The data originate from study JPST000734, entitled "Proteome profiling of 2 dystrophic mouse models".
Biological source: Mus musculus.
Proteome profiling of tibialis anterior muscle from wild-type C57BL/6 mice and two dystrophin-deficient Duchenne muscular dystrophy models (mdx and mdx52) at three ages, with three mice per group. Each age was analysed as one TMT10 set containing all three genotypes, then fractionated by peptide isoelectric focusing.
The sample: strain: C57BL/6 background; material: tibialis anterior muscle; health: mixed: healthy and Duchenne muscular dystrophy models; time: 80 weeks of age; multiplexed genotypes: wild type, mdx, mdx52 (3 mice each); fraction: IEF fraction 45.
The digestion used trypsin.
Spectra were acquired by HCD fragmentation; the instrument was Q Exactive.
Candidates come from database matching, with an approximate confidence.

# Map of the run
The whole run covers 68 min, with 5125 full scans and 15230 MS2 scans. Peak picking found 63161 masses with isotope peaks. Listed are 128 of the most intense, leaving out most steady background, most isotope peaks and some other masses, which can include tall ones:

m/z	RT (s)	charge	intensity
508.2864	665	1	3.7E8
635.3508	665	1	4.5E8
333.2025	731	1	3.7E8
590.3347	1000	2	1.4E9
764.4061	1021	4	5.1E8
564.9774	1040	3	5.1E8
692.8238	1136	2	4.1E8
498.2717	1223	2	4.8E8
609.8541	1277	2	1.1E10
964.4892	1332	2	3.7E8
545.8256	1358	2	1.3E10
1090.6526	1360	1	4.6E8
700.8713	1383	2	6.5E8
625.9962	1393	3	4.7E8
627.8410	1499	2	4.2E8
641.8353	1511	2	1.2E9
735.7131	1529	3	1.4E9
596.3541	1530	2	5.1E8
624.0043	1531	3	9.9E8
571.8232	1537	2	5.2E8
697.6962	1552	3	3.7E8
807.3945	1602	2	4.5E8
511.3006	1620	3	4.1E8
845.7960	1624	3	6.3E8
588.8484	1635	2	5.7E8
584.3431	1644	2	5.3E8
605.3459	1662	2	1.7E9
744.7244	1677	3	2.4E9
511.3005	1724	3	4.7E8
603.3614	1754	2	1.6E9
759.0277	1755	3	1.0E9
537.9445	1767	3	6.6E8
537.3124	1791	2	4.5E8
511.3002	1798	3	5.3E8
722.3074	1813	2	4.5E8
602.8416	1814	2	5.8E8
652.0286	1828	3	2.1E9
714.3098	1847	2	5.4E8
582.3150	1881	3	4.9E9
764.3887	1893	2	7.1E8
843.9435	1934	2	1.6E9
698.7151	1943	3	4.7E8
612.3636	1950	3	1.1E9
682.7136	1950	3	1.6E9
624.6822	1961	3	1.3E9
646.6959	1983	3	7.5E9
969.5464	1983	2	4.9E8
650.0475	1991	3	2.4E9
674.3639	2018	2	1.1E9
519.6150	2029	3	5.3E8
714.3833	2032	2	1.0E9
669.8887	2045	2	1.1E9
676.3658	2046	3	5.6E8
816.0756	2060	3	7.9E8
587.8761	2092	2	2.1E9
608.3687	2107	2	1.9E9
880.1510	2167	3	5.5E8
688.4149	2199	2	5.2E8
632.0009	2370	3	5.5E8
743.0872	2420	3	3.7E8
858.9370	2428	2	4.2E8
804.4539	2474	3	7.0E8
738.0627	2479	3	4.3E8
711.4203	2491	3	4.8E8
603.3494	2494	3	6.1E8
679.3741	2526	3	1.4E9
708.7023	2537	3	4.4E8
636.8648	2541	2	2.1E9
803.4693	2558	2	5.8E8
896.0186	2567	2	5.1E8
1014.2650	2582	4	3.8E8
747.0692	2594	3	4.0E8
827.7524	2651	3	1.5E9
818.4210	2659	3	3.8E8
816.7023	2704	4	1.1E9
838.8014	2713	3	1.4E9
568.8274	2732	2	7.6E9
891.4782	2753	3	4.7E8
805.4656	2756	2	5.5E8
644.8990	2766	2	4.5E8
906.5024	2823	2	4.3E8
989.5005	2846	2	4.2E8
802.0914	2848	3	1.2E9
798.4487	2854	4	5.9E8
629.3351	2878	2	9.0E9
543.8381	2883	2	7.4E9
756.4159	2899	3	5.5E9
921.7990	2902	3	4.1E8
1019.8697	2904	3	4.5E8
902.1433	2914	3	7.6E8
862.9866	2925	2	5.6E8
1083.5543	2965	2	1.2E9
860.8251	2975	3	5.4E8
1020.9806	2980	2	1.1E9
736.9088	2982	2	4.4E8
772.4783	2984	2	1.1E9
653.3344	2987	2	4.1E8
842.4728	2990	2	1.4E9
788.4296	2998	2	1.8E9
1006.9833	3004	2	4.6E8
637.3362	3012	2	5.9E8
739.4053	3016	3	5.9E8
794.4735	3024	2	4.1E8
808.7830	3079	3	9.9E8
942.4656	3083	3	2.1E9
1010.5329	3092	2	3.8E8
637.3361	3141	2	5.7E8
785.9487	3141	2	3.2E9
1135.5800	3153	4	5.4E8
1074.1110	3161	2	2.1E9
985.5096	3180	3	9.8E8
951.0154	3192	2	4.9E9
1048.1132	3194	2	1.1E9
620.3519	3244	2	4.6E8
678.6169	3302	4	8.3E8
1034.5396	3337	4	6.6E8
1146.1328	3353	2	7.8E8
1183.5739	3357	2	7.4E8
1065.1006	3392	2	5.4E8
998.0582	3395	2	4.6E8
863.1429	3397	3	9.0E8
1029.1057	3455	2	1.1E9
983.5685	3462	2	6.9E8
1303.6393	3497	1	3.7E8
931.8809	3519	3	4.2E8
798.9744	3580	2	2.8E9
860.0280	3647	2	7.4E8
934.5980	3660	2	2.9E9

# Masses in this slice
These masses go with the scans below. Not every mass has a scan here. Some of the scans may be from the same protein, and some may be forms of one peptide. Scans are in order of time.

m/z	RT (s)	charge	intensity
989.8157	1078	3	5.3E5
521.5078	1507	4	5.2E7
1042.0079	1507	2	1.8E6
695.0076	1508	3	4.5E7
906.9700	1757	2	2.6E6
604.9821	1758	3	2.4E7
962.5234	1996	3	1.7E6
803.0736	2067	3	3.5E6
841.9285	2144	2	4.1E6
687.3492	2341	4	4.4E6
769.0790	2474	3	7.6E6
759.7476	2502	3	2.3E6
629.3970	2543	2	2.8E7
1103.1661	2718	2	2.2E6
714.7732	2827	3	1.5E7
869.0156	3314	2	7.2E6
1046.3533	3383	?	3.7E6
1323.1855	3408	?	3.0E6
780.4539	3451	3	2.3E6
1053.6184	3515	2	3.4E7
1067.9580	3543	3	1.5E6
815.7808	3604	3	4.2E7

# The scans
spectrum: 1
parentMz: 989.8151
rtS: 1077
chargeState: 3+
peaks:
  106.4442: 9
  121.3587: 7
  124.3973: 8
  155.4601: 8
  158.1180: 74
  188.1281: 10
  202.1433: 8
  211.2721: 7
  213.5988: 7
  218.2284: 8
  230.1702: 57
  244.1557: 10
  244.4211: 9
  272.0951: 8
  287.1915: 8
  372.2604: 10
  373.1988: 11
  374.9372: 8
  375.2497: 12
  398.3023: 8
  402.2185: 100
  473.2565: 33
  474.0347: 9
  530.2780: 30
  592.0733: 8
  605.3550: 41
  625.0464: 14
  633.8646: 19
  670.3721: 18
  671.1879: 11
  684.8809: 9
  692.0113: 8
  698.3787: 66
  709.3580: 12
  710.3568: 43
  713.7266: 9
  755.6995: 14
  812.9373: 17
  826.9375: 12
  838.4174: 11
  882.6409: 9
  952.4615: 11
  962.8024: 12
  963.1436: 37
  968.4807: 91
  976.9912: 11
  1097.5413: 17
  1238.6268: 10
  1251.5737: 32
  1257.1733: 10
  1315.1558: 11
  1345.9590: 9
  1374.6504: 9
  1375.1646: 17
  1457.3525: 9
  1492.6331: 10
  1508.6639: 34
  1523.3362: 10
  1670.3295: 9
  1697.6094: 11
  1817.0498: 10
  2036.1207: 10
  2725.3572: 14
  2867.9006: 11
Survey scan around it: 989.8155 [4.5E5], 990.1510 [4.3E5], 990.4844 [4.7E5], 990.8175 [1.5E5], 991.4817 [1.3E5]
Annotation:
ion	m/z
cleaved tag	230.1702
b1	287.1915
b2	402.2185
b3	473.2565
b4	530.2780
b9++	605.3550
b10++	633.8646
y7-CH4SO	710.3568
b14++	826.9375
y9-CH4SO	838.4174
y10-CH4SO	952.4615
parent-CH4SO+++	968.4807
b20++	1097.5413
y13-CH4SO	1251.5737
Likeliest peptide: [+229.1629]-GDAGPAGPK[+229.1629]GEP[+15.9949]GSP[+15.9949]GENGAP[+15.9949]GQM[+15.9949]GPR
Posterior probability: 0.35
Protein: Collagen alpha-1(I) chain (Col1a1, P11087), if the peptide is right

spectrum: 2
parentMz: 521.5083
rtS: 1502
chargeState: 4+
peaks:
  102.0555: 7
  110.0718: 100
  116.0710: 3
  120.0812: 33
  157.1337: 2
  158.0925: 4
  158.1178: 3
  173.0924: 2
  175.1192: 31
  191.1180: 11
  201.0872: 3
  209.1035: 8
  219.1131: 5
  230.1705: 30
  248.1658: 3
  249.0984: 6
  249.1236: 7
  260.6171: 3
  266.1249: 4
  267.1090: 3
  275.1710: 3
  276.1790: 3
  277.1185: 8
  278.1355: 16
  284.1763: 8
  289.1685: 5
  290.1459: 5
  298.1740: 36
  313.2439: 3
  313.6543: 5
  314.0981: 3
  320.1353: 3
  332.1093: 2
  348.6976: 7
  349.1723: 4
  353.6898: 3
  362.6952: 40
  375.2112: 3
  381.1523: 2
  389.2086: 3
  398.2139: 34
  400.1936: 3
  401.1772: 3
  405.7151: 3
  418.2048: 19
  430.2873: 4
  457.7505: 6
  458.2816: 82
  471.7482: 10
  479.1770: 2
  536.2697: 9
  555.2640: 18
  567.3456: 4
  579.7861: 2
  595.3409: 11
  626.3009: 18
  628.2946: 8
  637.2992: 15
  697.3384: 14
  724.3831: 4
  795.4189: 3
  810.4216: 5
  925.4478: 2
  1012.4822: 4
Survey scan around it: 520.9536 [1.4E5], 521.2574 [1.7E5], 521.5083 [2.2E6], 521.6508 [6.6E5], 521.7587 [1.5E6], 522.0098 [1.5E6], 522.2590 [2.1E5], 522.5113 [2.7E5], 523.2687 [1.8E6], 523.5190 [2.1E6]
Annotation:
ion	m/z
imm E	102.0555
imm H	110.0718
imm F	120.0812
y1-NH3	158.0925
internal EA-CO	173.0924
y1	175.1192
internal AF-CO	191.1180
internal EA	201.0872
internal AH	209.1035
internal AF	219.1131
cleaved tag	230.1705
internal HE-H2O	249.0984
internal FE-CO	249.1236
internal HQ	266.1249
internal HE	267.1090
internal FE	277.1185
y4++	278.1355
b2-H2O++	289.1685
y2	290.1459
b2++	298.1740
y5++	313.6543
internal ESD-H2O	314.0981
internal ESD	332.1093
y6++	349.1723
b3-H2O++	353.6898
b3++	362.6952
internal HQD	381.1523
b4-H2O++	389.2086
b4++	398.2139
y3-H2O	400.1936
y3-NH3	401.1772
y7++	405.7151
y3	418.2048
a1	430.2873
b1	458.2816
b5++	471.7482
internal FESD	479.1770
b6++	536.2697
y4	555.2640
a2	567.3456
b7++	579.7861
b2	595.3409
y5	626.3009
b8-H2O++	628.2946
b8++	637.2992
y6	697.3384
b3	724.3831
b4	795.4189
y7	810.4216
y8	925.4478
y9	1012.4822
Likeliest peptide: [+229.1629]-K[+100.0160]HEAFESDLAAHQDR
Posterior probability: 0.90
Protein: Alpha-actinin-2 (Actn2, Q9JI91) (or a close relative)

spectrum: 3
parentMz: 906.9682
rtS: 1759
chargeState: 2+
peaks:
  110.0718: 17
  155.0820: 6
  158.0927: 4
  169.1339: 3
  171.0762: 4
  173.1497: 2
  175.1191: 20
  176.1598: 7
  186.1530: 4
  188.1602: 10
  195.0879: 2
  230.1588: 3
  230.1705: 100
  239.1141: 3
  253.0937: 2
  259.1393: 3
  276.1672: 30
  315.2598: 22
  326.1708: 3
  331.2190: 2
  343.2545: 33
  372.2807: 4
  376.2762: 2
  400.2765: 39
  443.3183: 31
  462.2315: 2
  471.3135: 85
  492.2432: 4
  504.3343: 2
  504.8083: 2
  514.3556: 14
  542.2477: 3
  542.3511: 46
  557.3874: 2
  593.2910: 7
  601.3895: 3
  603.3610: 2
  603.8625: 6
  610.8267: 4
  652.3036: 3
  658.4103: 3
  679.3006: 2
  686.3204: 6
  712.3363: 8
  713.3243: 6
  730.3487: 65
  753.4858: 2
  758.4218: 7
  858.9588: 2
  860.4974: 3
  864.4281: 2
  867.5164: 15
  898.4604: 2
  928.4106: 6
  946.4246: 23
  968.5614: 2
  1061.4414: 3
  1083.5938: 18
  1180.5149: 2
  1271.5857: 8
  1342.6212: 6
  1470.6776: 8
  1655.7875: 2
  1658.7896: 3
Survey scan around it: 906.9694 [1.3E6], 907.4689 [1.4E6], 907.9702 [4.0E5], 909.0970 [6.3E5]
Annotation:
ion	m/z
imm H	110.0718
y1-NH3	158.0927
y1	175.1191
cleaved tag	230.1705
internal HT	239.1141
internal DH	253.0937
y2-NH3	259.1393
y2	276.1672
a1	315.2598
internal PLD	326.1708
b1	343.2545
a2	372.2807
b2	400.2765
a3	443.3183
b3	471.3135
y4	492.2432
a4	514.3556
internal PLDTD	542.2477
b4	542.3511
y5	593.2910
b10++	610.8267
internal PLDTDH	679.3006
y6-H2O	712.3363
y6-NH3	713.3243
y6	730.3487
b7	867.5164
parent-NH3++	898.4604
y8-H2O	928.4106
y8	946.4246
b8	968.5614
y9	1061.4414
b9	1083.5938
y11	1271.5857
y12	1342.6212
y14	1470.6776
Likeliest peptide: [+229.1629]-LGAAPLDTDHTSETR
Posterior probability: 0.99
Protein: Cardiomyopathy-associated protein 5 (Cmya5, E9QLJ0)

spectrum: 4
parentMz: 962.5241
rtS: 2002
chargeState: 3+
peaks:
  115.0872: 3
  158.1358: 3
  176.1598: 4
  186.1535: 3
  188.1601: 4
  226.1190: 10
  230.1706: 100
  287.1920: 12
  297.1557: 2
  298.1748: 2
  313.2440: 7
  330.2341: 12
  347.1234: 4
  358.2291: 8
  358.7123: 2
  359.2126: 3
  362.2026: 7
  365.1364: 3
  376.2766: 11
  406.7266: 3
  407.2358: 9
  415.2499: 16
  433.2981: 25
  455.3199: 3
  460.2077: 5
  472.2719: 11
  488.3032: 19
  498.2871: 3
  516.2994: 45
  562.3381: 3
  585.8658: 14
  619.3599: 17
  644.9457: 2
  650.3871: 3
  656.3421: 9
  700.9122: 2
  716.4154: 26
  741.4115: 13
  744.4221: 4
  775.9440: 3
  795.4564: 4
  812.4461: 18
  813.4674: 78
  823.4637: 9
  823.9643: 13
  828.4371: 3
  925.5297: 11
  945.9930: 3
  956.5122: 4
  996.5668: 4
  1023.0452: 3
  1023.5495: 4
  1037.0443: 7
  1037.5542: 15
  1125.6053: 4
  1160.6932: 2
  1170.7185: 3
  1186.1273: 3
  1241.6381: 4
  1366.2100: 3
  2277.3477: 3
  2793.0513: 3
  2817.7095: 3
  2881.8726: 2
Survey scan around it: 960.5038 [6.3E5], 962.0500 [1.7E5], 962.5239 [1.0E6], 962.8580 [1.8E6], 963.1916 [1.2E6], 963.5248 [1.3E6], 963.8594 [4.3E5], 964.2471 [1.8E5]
Annotation:
ion	m/z
internal PQ	226.1190
cleaved tag	230.1706
b1	287.1920
internal PQA	297.1557
a2	330.2341
b2	358.2291
y5++	358.7123
y1	376.2766
y6++	407.2358
b3	415.2499
y2	433.2981
internal K[+229.1629]P	455.3199
a4	488.3032
b4-H2O	498.2871
b4	516.2994
y3	562.3381
y7++	585.8658
y4	619.3599
y8++	650.3871
y9++	700.9122
y5	716.4154
b6	741.4115
y10++	744.4221
y6-H2O	795.4564
b7	812.4461
y6	813.4674
y12++	823.4637
y12++ isotope	823.9643
b8	925.5297
parent-H2O+++	956.5122
b9	996.5668
b17++	1037.0443
y16++	1037.5542
b10	1125.6053
y7	1170.7185
Likeliest peptide: [+229.1629]-GAGTPQALAEDSASTEK[+229.1629]PPGEGK[+229.1629]
Posterior probability: 0.99
Protein: Heat shock protein beta-3 (Hspb3, Q9QZ57)

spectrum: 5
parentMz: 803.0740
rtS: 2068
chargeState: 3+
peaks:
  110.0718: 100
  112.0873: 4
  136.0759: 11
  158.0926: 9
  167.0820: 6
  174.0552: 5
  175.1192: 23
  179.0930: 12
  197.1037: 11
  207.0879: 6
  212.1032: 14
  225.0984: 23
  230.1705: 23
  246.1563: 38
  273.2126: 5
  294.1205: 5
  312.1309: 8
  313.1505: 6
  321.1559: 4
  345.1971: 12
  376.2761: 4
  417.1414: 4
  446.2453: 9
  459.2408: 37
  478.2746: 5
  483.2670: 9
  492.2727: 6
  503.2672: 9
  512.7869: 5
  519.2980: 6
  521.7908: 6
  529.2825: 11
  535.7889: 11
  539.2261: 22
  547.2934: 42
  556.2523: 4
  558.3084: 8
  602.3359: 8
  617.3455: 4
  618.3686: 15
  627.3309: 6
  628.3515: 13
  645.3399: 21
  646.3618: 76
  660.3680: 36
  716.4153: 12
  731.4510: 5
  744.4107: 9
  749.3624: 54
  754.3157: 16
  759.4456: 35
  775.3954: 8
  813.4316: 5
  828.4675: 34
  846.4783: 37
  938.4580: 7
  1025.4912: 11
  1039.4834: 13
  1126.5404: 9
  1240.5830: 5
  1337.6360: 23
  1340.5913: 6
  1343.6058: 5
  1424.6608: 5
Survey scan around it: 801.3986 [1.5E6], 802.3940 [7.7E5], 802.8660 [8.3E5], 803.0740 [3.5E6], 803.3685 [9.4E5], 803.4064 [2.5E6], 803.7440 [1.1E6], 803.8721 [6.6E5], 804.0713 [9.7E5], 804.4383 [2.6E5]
Annotation:
ion	m/z
imm H	110.0718
imm R-NH3	112.0873
imm Y	136.0759
y1-NH3	158.0926
y1	175.1192
internal SH-CO	197.1037
internal SH-H2O	207.0879
internal PN	212.1032
internal SH	225.0984
cleaved tag	230.1705
y2	246.1563
internal SHS-H2O	294.1205
internal SHS	312.1309
internal PNT	313.1505
b1	345.1971
b2	446.2453
b7-H2O++	483.2670
b7++	492.2727
a3	519.2980
b3-H2O	529.2825
b8++	535.7889
b3	547.2934
a4	618.3686
b4-H2O	628.3515
b4	646.3618
y6	660.3680
a5	731.4510
b5	759.4456
y7	775.3954
b6-H2O	828.4675
b6	846.4783
y8	938.4580
y9	1025.4912
y10	1126.5404
y11	1240.5830
y12	1337.6360
y13	1424.6608
Likeliest peptide: [+229.1629]-DTTVISHSPNTSYDTALEAR
Posterior probability: 0.99
Protein: Angiomotin (Amot, Q8VHG2)

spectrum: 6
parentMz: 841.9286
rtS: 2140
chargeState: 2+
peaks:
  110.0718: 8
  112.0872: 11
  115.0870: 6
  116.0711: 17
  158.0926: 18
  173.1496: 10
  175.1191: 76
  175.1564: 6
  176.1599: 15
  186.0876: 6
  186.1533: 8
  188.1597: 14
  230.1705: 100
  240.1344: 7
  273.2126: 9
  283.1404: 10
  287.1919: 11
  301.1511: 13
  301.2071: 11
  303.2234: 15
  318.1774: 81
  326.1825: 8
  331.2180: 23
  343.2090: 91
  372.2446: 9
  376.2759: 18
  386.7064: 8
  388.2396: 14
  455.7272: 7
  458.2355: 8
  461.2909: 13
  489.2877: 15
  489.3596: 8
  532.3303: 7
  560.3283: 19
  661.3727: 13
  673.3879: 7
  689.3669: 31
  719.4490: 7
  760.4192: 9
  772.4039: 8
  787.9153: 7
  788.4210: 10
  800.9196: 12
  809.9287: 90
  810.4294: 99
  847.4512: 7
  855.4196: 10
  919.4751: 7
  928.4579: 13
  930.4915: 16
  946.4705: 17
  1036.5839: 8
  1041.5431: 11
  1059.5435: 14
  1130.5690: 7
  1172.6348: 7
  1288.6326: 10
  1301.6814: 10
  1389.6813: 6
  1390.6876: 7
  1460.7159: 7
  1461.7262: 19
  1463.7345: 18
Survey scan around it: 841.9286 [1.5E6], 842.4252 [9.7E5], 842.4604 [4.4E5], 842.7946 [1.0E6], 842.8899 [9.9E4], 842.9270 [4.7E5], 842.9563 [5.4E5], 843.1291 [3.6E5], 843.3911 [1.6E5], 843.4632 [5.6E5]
Annotation:
ion	m/z
imm R-NH3	112.0872
y1-NH3	158.0926
y1	175.1191
cleaved tag	230.1705
y2-NH3	301.1511
a1	303.2234
y2	318.1774
b1	331.2180
b2	388.2396
a3	461.2909
b3	489.2877
a4	532.3303
b4	560.3283
a5	661.3727
y5	673.3879
b5	689.3669
y6	760.4192
b6-CH4SO	772.4039
parent-CH4SO++	809.9287
parent-CH4SO++ isotope	810.4294
y7	847.4512
y8-CH4SO	930.4915
b8-CH4SO	946.4705
y10-CH4SO	1130.5690
b10-CH4SO	1172.6348
y12-CH4SO	1288.6326
b11-CH4SO	1301.6814
Likeliest peptide: [+229.1629]-TGTAEM[+15.9949]SSILEE[+14.0157]R
Posterior probability: 0.90
Protein: ATP synthase F(1) complex subunit alpha, mitochondrial (Atp5f1a, Q03265)

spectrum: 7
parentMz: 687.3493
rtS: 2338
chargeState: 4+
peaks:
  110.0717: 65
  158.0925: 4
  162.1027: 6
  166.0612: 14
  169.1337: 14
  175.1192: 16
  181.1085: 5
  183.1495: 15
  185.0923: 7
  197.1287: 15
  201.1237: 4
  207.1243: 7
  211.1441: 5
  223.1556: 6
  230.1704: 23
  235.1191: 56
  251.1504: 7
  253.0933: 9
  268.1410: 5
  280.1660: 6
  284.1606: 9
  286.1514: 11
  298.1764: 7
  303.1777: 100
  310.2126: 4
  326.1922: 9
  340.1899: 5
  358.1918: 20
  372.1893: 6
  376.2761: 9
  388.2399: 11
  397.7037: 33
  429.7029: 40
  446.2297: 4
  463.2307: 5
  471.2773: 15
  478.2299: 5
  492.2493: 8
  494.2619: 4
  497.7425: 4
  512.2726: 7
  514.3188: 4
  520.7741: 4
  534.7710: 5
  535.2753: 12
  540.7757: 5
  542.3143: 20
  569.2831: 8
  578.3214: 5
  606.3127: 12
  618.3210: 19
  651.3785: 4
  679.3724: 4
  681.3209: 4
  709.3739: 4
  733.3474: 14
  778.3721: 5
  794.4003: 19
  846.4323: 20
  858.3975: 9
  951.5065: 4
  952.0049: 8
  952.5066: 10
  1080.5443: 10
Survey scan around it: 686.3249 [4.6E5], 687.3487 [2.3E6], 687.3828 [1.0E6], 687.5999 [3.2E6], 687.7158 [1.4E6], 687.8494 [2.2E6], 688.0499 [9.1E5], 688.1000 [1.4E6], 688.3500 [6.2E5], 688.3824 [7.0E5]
Annotation:
ion	m/z
imm H	110.0717
y1-NH3	158.0925
internal PV-CO	169.1337
y1	175.1192
internal PI-CO	183.1495
internal SP	185.0923
internal PV	197.1287
internal IS	201.1237
internal PH-CO	207.1243
internal PI	211.1441
internal HL-CO	223.1556
cleaved tag	230.1704
internal PH	235.1191
internal HL	251.1504
internal HD	253.0933
internal PIS-H2O	280.1660
internal SPV	284.1606
y2-NH3	286.1514
internal PIS	298.1764
y2	303.1777
internal PVL	310.2126
b5++	372.1893
b2	388.2399
b6++	429.7029
internal HDPI	463.2307
b3-CH4SO	471.2773
b7++	478.2299
y8++	492.2493
internal PVLSD	512.2726
b8++	534.7710
b3	535.2753
y9++	540.7757
b4-CH4SO	542.3143
b9-H2O++	569.2831
a4	578.3214
b4	606.3127
y5	618.3210
b5-CH4SO	679.3724
y6	733.3474
b6-CH4SO	794.4003
y7	846.4323
b6	858.3975
y9	1080.5443
Likeliest peptide: [+229.1629]-SAM[+15.9949]AHDPISPVLSDPHLDTVDQR
Posterior probability: 0.99
Protein: Glycosaminoglycan xylosylkinase (Fam20b, Q8VCS3)

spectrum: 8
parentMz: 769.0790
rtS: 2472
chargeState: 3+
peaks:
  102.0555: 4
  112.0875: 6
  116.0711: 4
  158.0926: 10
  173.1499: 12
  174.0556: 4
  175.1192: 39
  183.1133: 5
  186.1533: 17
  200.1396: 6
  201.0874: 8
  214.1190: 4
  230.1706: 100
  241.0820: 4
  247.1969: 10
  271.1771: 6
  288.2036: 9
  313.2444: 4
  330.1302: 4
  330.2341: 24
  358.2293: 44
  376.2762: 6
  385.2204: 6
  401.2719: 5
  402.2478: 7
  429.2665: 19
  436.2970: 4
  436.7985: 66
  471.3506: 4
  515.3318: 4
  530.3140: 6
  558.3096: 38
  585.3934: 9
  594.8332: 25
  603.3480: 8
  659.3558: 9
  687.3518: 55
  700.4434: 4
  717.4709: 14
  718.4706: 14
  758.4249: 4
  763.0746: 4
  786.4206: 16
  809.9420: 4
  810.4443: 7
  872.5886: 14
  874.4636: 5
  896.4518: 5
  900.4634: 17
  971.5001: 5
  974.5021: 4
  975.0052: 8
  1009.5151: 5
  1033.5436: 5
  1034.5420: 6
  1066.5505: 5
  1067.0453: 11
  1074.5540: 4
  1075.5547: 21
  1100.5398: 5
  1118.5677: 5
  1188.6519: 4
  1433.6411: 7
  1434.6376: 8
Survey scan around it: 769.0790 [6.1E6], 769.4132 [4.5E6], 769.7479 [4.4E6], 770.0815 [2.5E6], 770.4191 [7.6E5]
Annotation:
ion	m/z
imm E	102.0555
imm R-NH3	112.0875
y1-NH3	158.0926
y1	175.1192
internal AE	201.0874
internal VN	214.1190
cleaved tag	230.1706
y2-NH3	271.1771
y2	288.2036
internal AEE	330.1302
a1	330.2341
b1	358.2293
y3-NH3	385.2204
a2	401.2719
y3	402.2478
b2	429.2665
y5++	436.7985
internal K[+229.1629]L	471.3506
y4	515.3318
a3	530.3140
b3	558.3096
internal K[+229.1629]LN	585.3934
y7-NH3++	594.8332
y7++	603.3480
y8-NH3++	659.3558
b4	687.3518
a5	758.4249
parent-H2O+++	763.0746
b5	786.4206
y11++	809.9420
y11++ isotope	810.4443
y5	872.5886
y12++	874.4636
b6	900.4634
b7	971.5001
y14++	974.5021
y14++ isotope	975.0052
b13++	1009.5151
b8	1100.5398
y7-NH3	1188.6519
b10	1433.6411
b10 isotope	1434.6376
Likeliest peptide: [+229.1629]-QAEEVNAEW[+31.9898]DK[+229.1629]LNLR
Posterior probability: 0.90
Protein: Dystrophin (Dmd, P11531)

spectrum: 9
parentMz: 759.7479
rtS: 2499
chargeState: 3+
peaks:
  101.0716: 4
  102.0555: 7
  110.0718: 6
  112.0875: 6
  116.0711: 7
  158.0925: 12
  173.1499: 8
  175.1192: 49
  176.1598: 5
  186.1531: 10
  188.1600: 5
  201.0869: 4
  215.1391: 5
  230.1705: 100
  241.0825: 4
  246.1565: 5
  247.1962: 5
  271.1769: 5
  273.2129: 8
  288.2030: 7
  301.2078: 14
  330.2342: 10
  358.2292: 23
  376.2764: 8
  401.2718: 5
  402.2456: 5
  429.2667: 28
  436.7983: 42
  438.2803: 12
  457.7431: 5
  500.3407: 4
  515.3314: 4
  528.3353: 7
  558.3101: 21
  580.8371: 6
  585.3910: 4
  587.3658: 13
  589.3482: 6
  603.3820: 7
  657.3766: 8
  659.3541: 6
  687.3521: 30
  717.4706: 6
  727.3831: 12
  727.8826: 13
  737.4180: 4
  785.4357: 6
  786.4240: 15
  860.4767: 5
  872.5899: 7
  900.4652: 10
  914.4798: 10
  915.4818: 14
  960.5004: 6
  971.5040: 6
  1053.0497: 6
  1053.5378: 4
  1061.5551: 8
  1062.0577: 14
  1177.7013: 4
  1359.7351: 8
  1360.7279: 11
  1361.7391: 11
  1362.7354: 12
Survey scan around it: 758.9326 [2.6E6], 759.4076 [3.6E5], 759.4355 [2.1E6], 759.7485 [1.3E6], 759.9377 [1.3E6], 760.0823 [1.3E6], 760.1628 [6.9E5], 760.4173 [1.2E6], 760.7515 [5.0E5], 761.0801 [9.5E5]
Compared with scan 8, this peptide measures about 27.99 Da lighter. Shared peaks include scan 8's b6, b7, y1, y2, y3, y4, y5 and y5++. Moved by the same mass, divided by the ion's charge: that scan's y7++ to 589.3482, y14++ to 960.5004.
Annotation:
ion	m/z
imm Q	101.0716
imm E	102.0555
imm R-NH3	112.0875
y1-NH3	158.0925
y1	175.1192
internal AE	201.0869
cleaved tag	230.1705
y2-NH3	271.1769
y2	288.2030
a1	330.2342
b1	358.2292
a2	401.2718
y3	402.2456
b2	429.2667
y5++	436.7983
y4	515.3314
b3	558.3101
y7-NH3++	580.8371
internal K[+229.1629]LN	585.3910
y7++	589.3482
a4	659.3541
b4	687.3521
b5	786.4240
y5	872.5899
b6	900.4652
y14++	960.5004
b7	971.5040
y7	1177.7013
Likeliest peptide: [+229.1629]-QAEEVNAEW[+3.9949]DK[+229.1629]LNLR
Posterior probability: 0.90
Protein: Dystrophin (Dmd, P11531)

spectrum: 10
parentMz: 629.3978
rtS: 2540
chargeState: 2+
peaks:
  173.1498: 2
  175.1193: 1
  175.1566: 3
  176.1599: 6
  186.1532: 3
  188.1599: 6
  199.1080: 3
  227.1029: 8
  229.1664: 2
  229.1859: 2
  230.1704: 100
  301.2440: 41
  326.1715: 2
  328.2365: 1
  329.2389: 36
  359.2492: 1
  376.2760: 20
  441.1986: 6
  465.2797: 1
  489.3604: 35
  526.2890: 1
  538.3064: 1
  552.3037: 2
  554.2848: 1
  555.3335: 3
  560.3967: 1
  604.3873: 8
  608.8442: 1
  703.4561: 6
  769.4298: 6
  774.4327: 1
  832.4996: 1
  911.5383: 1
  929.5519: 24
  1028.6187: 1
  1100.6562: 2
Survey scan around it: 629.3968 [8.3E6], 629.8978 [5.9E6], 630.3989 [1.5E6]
Annotation:
ion	m/z
internal PE-CO	199.1080
internal PE	227.1029
cleaved tag	230.1704
a1	301.2440
internal PEV	326.1715
b1	329.2389
y1-NH3	359.2492
y1	376.2760
internal PEVD	441.1986
y6++	465.2797
y2	489.3604
internal PEVDI	554.2848
b3	555.3335
y3	604.3873
y4	703.4561
b5	769.4298
y5	832.4996
y6-H2O	911.5383
y6	929.5519
Likeliest peptide: [+229.1629]-VPEVDIK[+229.1629]
Posterior probability: 0.99
Protein: AHNAK nucleoprotein (Ahnak, E9Q616)

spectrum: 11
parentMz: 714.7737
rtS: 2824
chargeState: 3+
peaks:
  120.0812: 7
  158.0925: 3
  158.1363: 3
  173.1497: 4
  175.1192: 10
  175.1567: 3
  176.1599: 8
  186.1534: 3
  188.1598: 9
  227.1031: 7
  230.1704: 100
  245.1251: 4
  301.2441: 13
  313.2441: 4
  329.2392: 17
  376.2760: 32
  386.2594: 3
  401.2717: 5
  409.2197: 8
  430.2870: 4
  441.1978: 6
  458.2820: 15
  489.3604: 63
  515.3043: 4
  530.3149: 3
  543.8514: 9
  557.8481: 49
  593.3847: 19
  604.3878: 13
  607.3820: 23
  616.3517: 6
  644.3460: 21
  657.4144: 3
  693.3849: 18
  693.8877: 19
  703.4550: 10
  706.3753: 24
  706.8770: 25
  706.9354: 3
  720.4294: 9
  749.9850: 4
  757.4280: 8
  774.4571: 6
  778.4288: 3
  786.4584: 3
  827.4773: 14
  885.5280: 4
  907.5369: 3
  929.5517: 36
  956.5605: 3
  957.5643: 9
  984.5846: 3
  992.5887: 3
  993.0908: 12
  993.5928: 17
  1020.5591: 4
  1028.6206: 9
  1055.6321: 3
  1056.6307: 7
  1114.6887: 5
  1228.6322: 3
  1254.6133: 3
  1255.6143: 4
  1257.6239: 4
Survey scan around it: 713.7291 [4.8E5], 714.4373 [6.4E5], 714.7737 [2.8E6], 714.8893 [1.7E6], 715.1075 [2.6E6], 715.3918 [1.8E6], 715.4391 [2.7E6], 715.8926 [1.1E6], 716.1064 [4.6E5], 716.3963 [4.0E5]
Against scan 10, this peptide measures about 884.52 Da heavier. Shared peaks include that scan's b1, y1, y2, y3, y4 and y6. Shifted by that mass, divided by the ion's charge: that scan's y6++ to 907.5369 (y12++ here).
Annotation:
ion	m/z
internal PE	227.1031
cleaved tag	230.1704
a1	301.2441
b1	329.2392
y1	376.2760
a2	430.2870
internal PEVD	441.1978
b2	458.2820
y2	489.3604
b3	515.3043
b6++	557.8481
y3	604.3878
b7++	607.3820
a4	616.3517
b4	644.3460
internal GEIK[+229.1629]	657.4144
y4	703.4550
b9++	720.4294
y9++	749.9850
b5	757.4280
b11++	827.4773
y12++	907.5369
y6	929.5517
y7	1028.6206
b6	1114.6887
Likeliest peptide: [+229.1629]-VEGEIK[+229.1629]VPEVDIK[+229.1629]
Posterior probability: 0.99
Protein: AHNAK nucleoprotein (Ahnak, E9Q616)

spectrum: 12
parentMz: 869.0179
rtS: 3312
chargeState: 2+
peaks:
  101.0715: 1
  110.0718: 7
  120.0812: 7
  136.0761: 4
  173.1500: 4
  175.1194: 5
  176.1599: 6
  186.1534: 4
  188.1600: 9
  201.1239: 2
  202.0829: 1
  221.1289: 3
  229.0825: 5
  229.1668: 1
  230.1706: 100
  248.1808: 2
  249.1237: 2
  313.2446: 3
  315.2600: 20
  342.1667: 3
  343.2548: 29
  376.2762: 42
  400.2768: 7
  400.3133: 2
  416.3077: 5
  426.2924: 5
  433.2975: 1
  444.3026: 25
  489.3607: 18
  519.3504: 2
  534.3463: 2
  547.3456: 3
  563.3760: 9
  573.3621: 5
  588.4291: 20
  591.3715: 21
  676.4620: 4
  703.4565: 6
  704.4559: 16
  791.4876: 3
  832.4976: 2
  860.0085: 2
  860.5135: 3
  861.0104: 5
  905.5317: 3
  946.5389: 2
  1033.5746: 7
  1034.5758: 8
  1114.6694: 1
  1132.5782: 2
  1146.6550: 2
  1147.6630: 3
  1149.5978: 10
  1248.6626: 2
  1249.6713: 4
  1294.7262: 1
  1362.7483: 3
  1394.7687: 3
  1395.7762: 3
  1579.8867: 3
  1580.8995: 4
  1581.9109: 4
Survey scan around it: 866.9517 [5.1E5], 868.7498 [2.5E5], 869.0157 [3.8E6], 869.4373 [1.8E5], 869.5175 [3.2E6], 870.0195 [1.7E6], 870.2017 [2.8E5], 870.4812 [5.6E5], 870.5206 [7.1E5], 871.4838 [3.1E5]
Annotation:
ion	m/z
imm F	120.0812
internal LS	201.1239
internal SN	202.0829
internal TF-CO	221.1289
cleaved tag	230.1706
internal TF	249.1237
a1	315.2600
b1	343.2548
y1	376.2762
a2	416.3077
b2-H2O	426.2924
b2	444.3026
y2	489.3607
a3	563.3760
b3-H2O	573.3621
y3	588.4291
b3	591.3715
a4	676.4620
y4	703.4565
b4	704.4559
b5	791.4876
y5	832.4976
parent-H2O++	860.0085
parent-H2O++ isotope	860.5135
parent-H2O++ 2nd isotope	861.0104
b6	905.5317
y6	946.5389
y7	1033.5746
b7	1034.5758
b8-NH3	1132.5782
y8	1146.6550
y8 isotope	1147.6630
b8	1149.5978
b9	1248.6626
y10	1394.7687
y10 isotope	1395.7762
Likeliest peptide: [+229.1629]-LTFLSNEDVLK[+229.1629]
Posterior probability: 0.99
Protein: Cardiomyopathy-associated protein 5 (Cmya5, E9QLJ0)

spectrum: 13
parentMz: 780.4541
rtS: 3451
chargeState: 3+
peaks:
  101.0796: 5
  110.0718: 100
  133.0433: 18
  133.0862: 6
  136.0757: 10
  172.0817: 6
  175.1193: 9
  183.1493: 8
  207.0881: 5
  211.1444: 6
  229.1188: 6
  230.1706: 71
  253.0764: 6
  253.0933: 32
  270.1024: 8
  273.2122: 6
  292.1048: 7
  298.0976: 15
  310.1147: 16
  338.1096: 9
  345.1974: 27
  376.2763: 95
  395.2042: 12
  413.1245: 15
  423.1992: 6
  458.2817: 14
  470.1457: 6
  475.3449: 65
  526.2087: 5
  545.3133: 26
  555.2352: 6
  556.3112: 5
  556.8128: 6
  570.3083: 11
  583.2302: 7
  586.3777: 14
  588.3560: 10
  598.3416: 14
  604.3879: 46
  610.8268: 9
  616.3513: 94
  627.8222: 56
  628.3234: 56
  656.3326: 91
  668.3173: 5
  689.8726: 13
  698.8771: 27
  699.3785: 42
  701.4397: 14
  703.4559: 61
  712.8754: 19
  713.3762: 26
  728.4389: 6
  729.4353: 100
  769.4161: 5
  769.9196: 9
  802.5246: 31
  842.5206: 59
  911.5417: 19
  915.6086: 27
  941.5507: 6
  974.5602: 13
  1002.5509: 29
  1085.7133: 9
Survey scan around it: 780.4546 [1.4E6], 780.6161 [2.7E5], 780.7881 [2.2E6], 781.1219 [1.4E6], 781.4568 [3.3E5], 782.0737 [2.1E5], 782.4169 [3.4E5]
Annotation:
ion	m/z
imm H	110.0718
imm C(cam)	133.0433
internal VE	229.1188
cleaved tag	230.1706
internal HD	253.0933
internal C[+57.0215]H-CO	270.1024
internal C[+57.0215]H	298.0976
internal HDG	310.1147
b1	345.1974
y1	376.2763
internal C[+57.0215]HD	413.1245
internal HDGI	423.1992
b2	458.2817
internal C[+57.0215]HDG	470.1457
y2	475.3449
internal LC[+57.0215]HD	526.2087
b3	545.3133
b8++	570.3083
y3-H2O	586.3777
a4	588.3560
b4-H2O	598.3416
y3	604.3879
b4	616.3513
b9++	627.8222
b9++ isotope	628.3234
b10++	656.3326
a5	701.4397
y4	703.4559
b11++	712.8754
b11++ isotope	713.3762
b5	729.4353
b12++	769.4161
b12++ isotope	769.9196
y5	802.5246
b6	842.5206
y6	915.6086
a7	974.5602
b7	1002.5509
y8	1085.7133
Likeliest peptide: [+229.1629]-DLSAILC[+57.0215]HDGILVVEVK[+229.1629]
Posterior probability: 0.99
Protein: Heat shock protein beta-3 (Hspb3, Q9QZ57)

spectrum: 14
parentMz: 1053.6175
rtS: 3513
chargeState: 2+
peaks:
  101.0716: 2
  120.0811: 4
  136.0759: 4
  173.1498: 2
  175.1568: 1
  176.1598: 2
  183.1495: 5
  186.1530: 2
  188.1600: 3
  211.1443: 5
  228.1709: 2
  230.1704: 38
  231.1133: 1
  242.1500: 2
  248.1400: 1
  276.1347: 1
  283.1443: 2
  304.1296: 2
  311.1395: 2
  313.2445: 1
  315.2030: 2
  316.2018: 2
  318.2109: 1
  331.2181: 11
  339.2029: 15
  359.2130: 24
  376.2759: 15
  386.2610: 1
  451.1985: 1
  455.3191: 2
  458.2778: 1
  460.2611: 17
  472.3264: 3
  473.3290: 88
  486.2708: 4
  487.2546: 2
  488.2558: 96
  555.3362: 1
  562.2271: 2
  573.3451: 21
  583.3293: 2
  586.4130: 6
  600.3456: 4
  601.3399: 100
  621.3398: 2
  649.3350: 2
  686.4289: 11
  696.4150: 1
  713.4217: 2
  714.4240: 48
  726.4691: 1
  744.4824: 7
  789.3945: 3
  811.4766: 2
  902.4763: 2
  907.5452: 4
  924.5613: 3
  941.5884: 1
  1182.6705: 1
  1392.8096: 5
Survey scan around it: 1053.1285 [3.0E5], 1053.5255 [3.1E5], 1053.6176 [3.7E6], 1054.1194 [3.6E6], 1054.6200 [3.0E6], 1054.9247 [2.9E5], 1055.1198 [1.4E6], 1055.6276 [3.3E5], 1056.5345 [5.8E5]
Annotation:
ion	m/z
imm Q	101.0716
imm F	120.0811
imm Y	136.0759
internal IP-CO	183.1495
internal IP	211.1443
cleaved tag	230.1704
internal LQ	242.1500
internal QF-CO	248.1400
internal QF	276.1347
internal FY-CO	283.1443
internal FY	311.1395
a1	331.2181
internal PLQ	339.2029
b1	359.2130
y1	376.2759
y2-H2O	455.3191
a2	460.2611
y2	473.3290
internal PLQF	486.2708
b2	488.2558
a3	573.3451
b3-H2O	583.3293
y3	586.4130
b3	601.3399
internal PLQFY	649.3350
a4	686.4289
b4-H2O	696.4150
b4	714.4240
y5-H2O	726.4691
y5	744.4824
b5	811.4766
y6	907.5452
b6	924.5613
y8	1182.6705
y10	1392.8096
Likeliest peptide: [+229.1629]-EELIPLQFYGTLPK[+229.1629]
Posterior probability: 0.99
Protein: Cardiomyopathy-associated protein 5 (Cmya5, E9QLJ0)

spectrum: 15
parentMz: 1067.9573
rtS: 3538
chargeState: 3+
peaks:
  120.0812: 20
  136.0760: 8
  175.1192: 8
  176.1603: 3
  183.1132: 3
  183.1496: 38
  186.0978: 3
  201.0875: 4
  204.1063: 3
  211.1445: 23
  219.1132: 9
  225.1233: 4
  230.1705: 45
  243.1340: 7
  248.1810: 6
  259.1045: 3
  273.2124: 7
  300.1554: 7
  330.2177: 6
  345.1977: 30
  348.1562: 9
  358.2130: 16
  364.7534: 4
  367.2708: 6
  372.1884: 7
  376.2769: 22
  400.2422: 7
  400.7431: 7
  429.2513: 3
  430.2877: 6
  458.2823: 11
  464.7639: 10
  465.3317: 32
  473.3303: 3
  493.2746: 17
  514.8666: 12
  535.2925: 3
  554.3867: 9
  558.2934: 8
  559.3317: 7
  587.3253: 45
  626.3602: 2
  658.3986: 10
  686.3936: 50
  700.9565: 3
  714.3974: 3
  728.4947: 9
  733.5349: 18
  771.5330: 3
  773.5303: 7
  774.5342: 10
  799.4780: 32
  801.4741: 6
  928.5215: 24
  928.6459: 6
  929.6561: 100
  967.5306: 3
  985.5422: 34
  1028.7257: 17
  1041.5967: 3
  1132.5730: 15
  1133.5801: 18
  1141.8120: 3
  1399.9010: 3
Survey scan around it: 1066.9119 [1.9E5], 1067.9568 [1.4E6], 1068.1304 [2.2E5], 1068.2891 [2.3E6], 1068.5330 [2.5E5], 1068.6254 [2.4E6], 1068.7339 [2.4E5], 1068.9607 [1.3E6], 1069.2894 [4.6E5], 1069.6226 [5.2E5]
Annotation:
ion	m/z
imm F	120.0812
internal PL-CO	183.1496
internal AE	201.0875
internal PL	211.1445
internal FA	219.1132
internal IE-H2O	225.1233
cleaved tag	230.1705
internal IE	243.1340
internal SGN	259.1045
internal LEG	300.1554
b1	345.1977
internal FAE	348.1562
internal PLF	358.2130
y2++	367.2708
internal LSGN	372.1884
y1	376.2769
internal PLFA	429.2513
a2	430.2877
b2	458.2823
y4++	465.3317
y5++	514.8666
internal PVK[+229.1629]	554.3867
internal PLFAE	558.2934
a3	559.3317
b3	587.3253
a4	658.3986
b4	686.3936
y2	733.5349
b5	799.4780
b6	928.5215
y4	929.6561
b7-H2O	967.5306
b7	985.5422
y5	1028.7257
b8	1132.5730
b8 isotope	1133.5801
y6	1141.8120
y9	1399.9010
Likeliest peptide: [+229.1629]-DIEVLEGM[+15.9949]PLFAELSGNLVPVK[+229.1629]K[+229.1629]
Posterior probability: 0.99
Protein: Ankyrin-1 (Ank1, Q02357)

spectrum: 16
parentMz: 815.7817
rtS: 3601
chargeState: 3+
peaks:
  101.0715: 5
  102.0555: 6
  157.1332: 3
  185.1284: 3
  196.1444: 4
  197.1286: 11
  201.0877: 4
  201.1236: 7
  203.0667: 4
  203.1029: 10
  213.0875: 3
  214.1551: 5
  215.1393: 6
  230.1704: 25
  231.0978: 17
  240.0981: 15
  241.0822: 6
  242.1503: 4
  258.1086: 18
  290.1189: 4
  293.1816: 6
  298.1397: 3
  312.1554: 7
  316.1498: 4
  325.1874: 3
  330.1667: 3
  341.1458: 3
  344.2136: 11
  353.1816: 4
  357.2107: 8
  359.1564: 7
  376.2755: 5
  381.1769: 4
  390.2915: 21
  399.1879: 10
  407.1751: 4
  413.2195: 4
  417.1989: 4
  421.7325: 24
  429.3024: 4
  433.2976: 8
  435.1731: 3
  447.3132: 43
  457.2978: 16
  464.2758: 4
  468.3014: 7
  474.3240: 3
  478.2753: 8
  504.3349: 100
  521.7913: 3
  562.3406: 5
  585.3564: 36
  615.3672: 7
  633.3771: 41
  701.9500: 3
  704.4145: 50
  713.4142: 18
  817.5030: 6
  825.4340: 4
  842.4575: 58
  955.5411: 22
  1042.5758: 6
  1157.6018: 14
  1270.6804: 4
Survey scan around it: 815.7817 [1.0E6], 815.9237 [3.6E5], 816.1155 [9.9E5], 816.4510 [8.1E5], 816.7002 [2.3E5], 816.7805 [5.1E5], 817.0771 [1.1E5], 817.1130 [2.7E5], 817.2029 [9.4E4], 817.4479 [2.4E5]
Annotation: no assignments
Likeliest peptide: unidentified

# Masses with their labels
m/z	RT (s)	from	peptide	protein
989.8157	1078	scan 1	[+229.1629]-GDAGPAGPK[+229.1629]GEP[+15.9949]GSP[+15.9949]GENGAP[+15.9949]GQM[+15.9949]GPR (only a guess)	Col1a1, if the peptide is right
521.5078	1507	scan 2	[+229.1629]-K[+100.0160]HEAFESDLAAHQDR	Actn2 (or a close relative)
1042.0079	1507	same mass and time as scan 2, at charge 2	[+229.1629]-K[+100.0160]HEAFESDLAAHQDR	Actn2 (or a close relative)
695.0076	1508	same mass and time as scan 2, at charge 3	[+229.1629]-K[+100.0160]HEAFESDLAAHQDR	Actn2 (or a close relative)
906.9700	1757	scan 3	[+229.1629]-LGAAPLDTDHTSETR	Cmya5
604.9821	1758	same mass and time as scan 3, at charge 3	[+229.1629]-LGAAPLDTDHTSETR	Cmya5
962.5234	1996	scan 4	[+229.1629]-GAGTPQALAEDSASTEK[+229.1629]PPGEGK[+229.1629]	Hspb3
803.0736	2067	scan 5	[+229.1629]-DTTVISHSPNTSYDTALEAR	Amot
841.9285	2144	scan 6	[+229.1629]-TGTAEM[+15.9949]SSILEE[+14.0157]R	Atp5f1a
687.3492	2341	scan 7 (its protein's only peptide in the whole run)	[+229.1629]-SAM[+15.9949]AHDPISPVLSDPHLDTVDQR	Fam20b (rests on one peptide)
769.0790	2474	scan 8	[+229.1629]-QAEEVNAEW[+31.9898]DK[+229.1629]LNLR	Dmd
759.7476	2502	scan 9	[+229.1629]-QAEEVNAEW[+3.9949]DK[+229.1629]LNLR	Dmd
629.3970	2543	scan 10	[+229.1629]-VPEVDIK[+229.1629]	Ahnak
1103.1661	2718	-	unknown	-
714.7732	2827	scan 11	[+229.1629]-VEGEIK[+229.1629]VPEVDIK[+229.1629]	Ahnak
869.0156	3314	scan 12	[+229.1629]-LTFLSNEDVLK[+229.1629]	Cmya5
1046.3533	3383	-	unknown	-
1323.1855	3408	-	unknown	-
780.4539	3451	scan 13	[+229.1629]-DLSAILC[+57.0215]HDGILVVEVK[+229.1629]	Hspb3
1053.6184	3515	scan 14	[+229.1629]-EELIPLQFYGTLPK[+229.1629]	Cmya5
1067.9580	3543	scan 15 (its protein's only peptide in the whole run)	[+229.1629]-DIEVLEGM[+15.9949]PLFAELSGNLVPVK[+229.1629]K[+229.1629]	Ank1 (rests on one peptide)
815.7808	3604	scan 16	unknown	-

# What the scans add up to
- Scans 3, 12 and 14: 3 peptides of Cardiomyopathy-associated protein 5 (Cmya5, E9QLJ0). These scans cover residues 237-250, 1805-1819 and 2000-2010 of its 3676 residues.
- Scans 4 and 13: 2 peptides of Heat shock protein beta-3 (Hspb3, Q9QZ57). These scans cover residues 50-72 and 132-148 of its 154 residues.
- Scans 10 and 11: 2 peptides of AHNAK nucleoprotein (Ahnak, E9Q616). These scans cover residues 2590-2602 of its 5656 residues.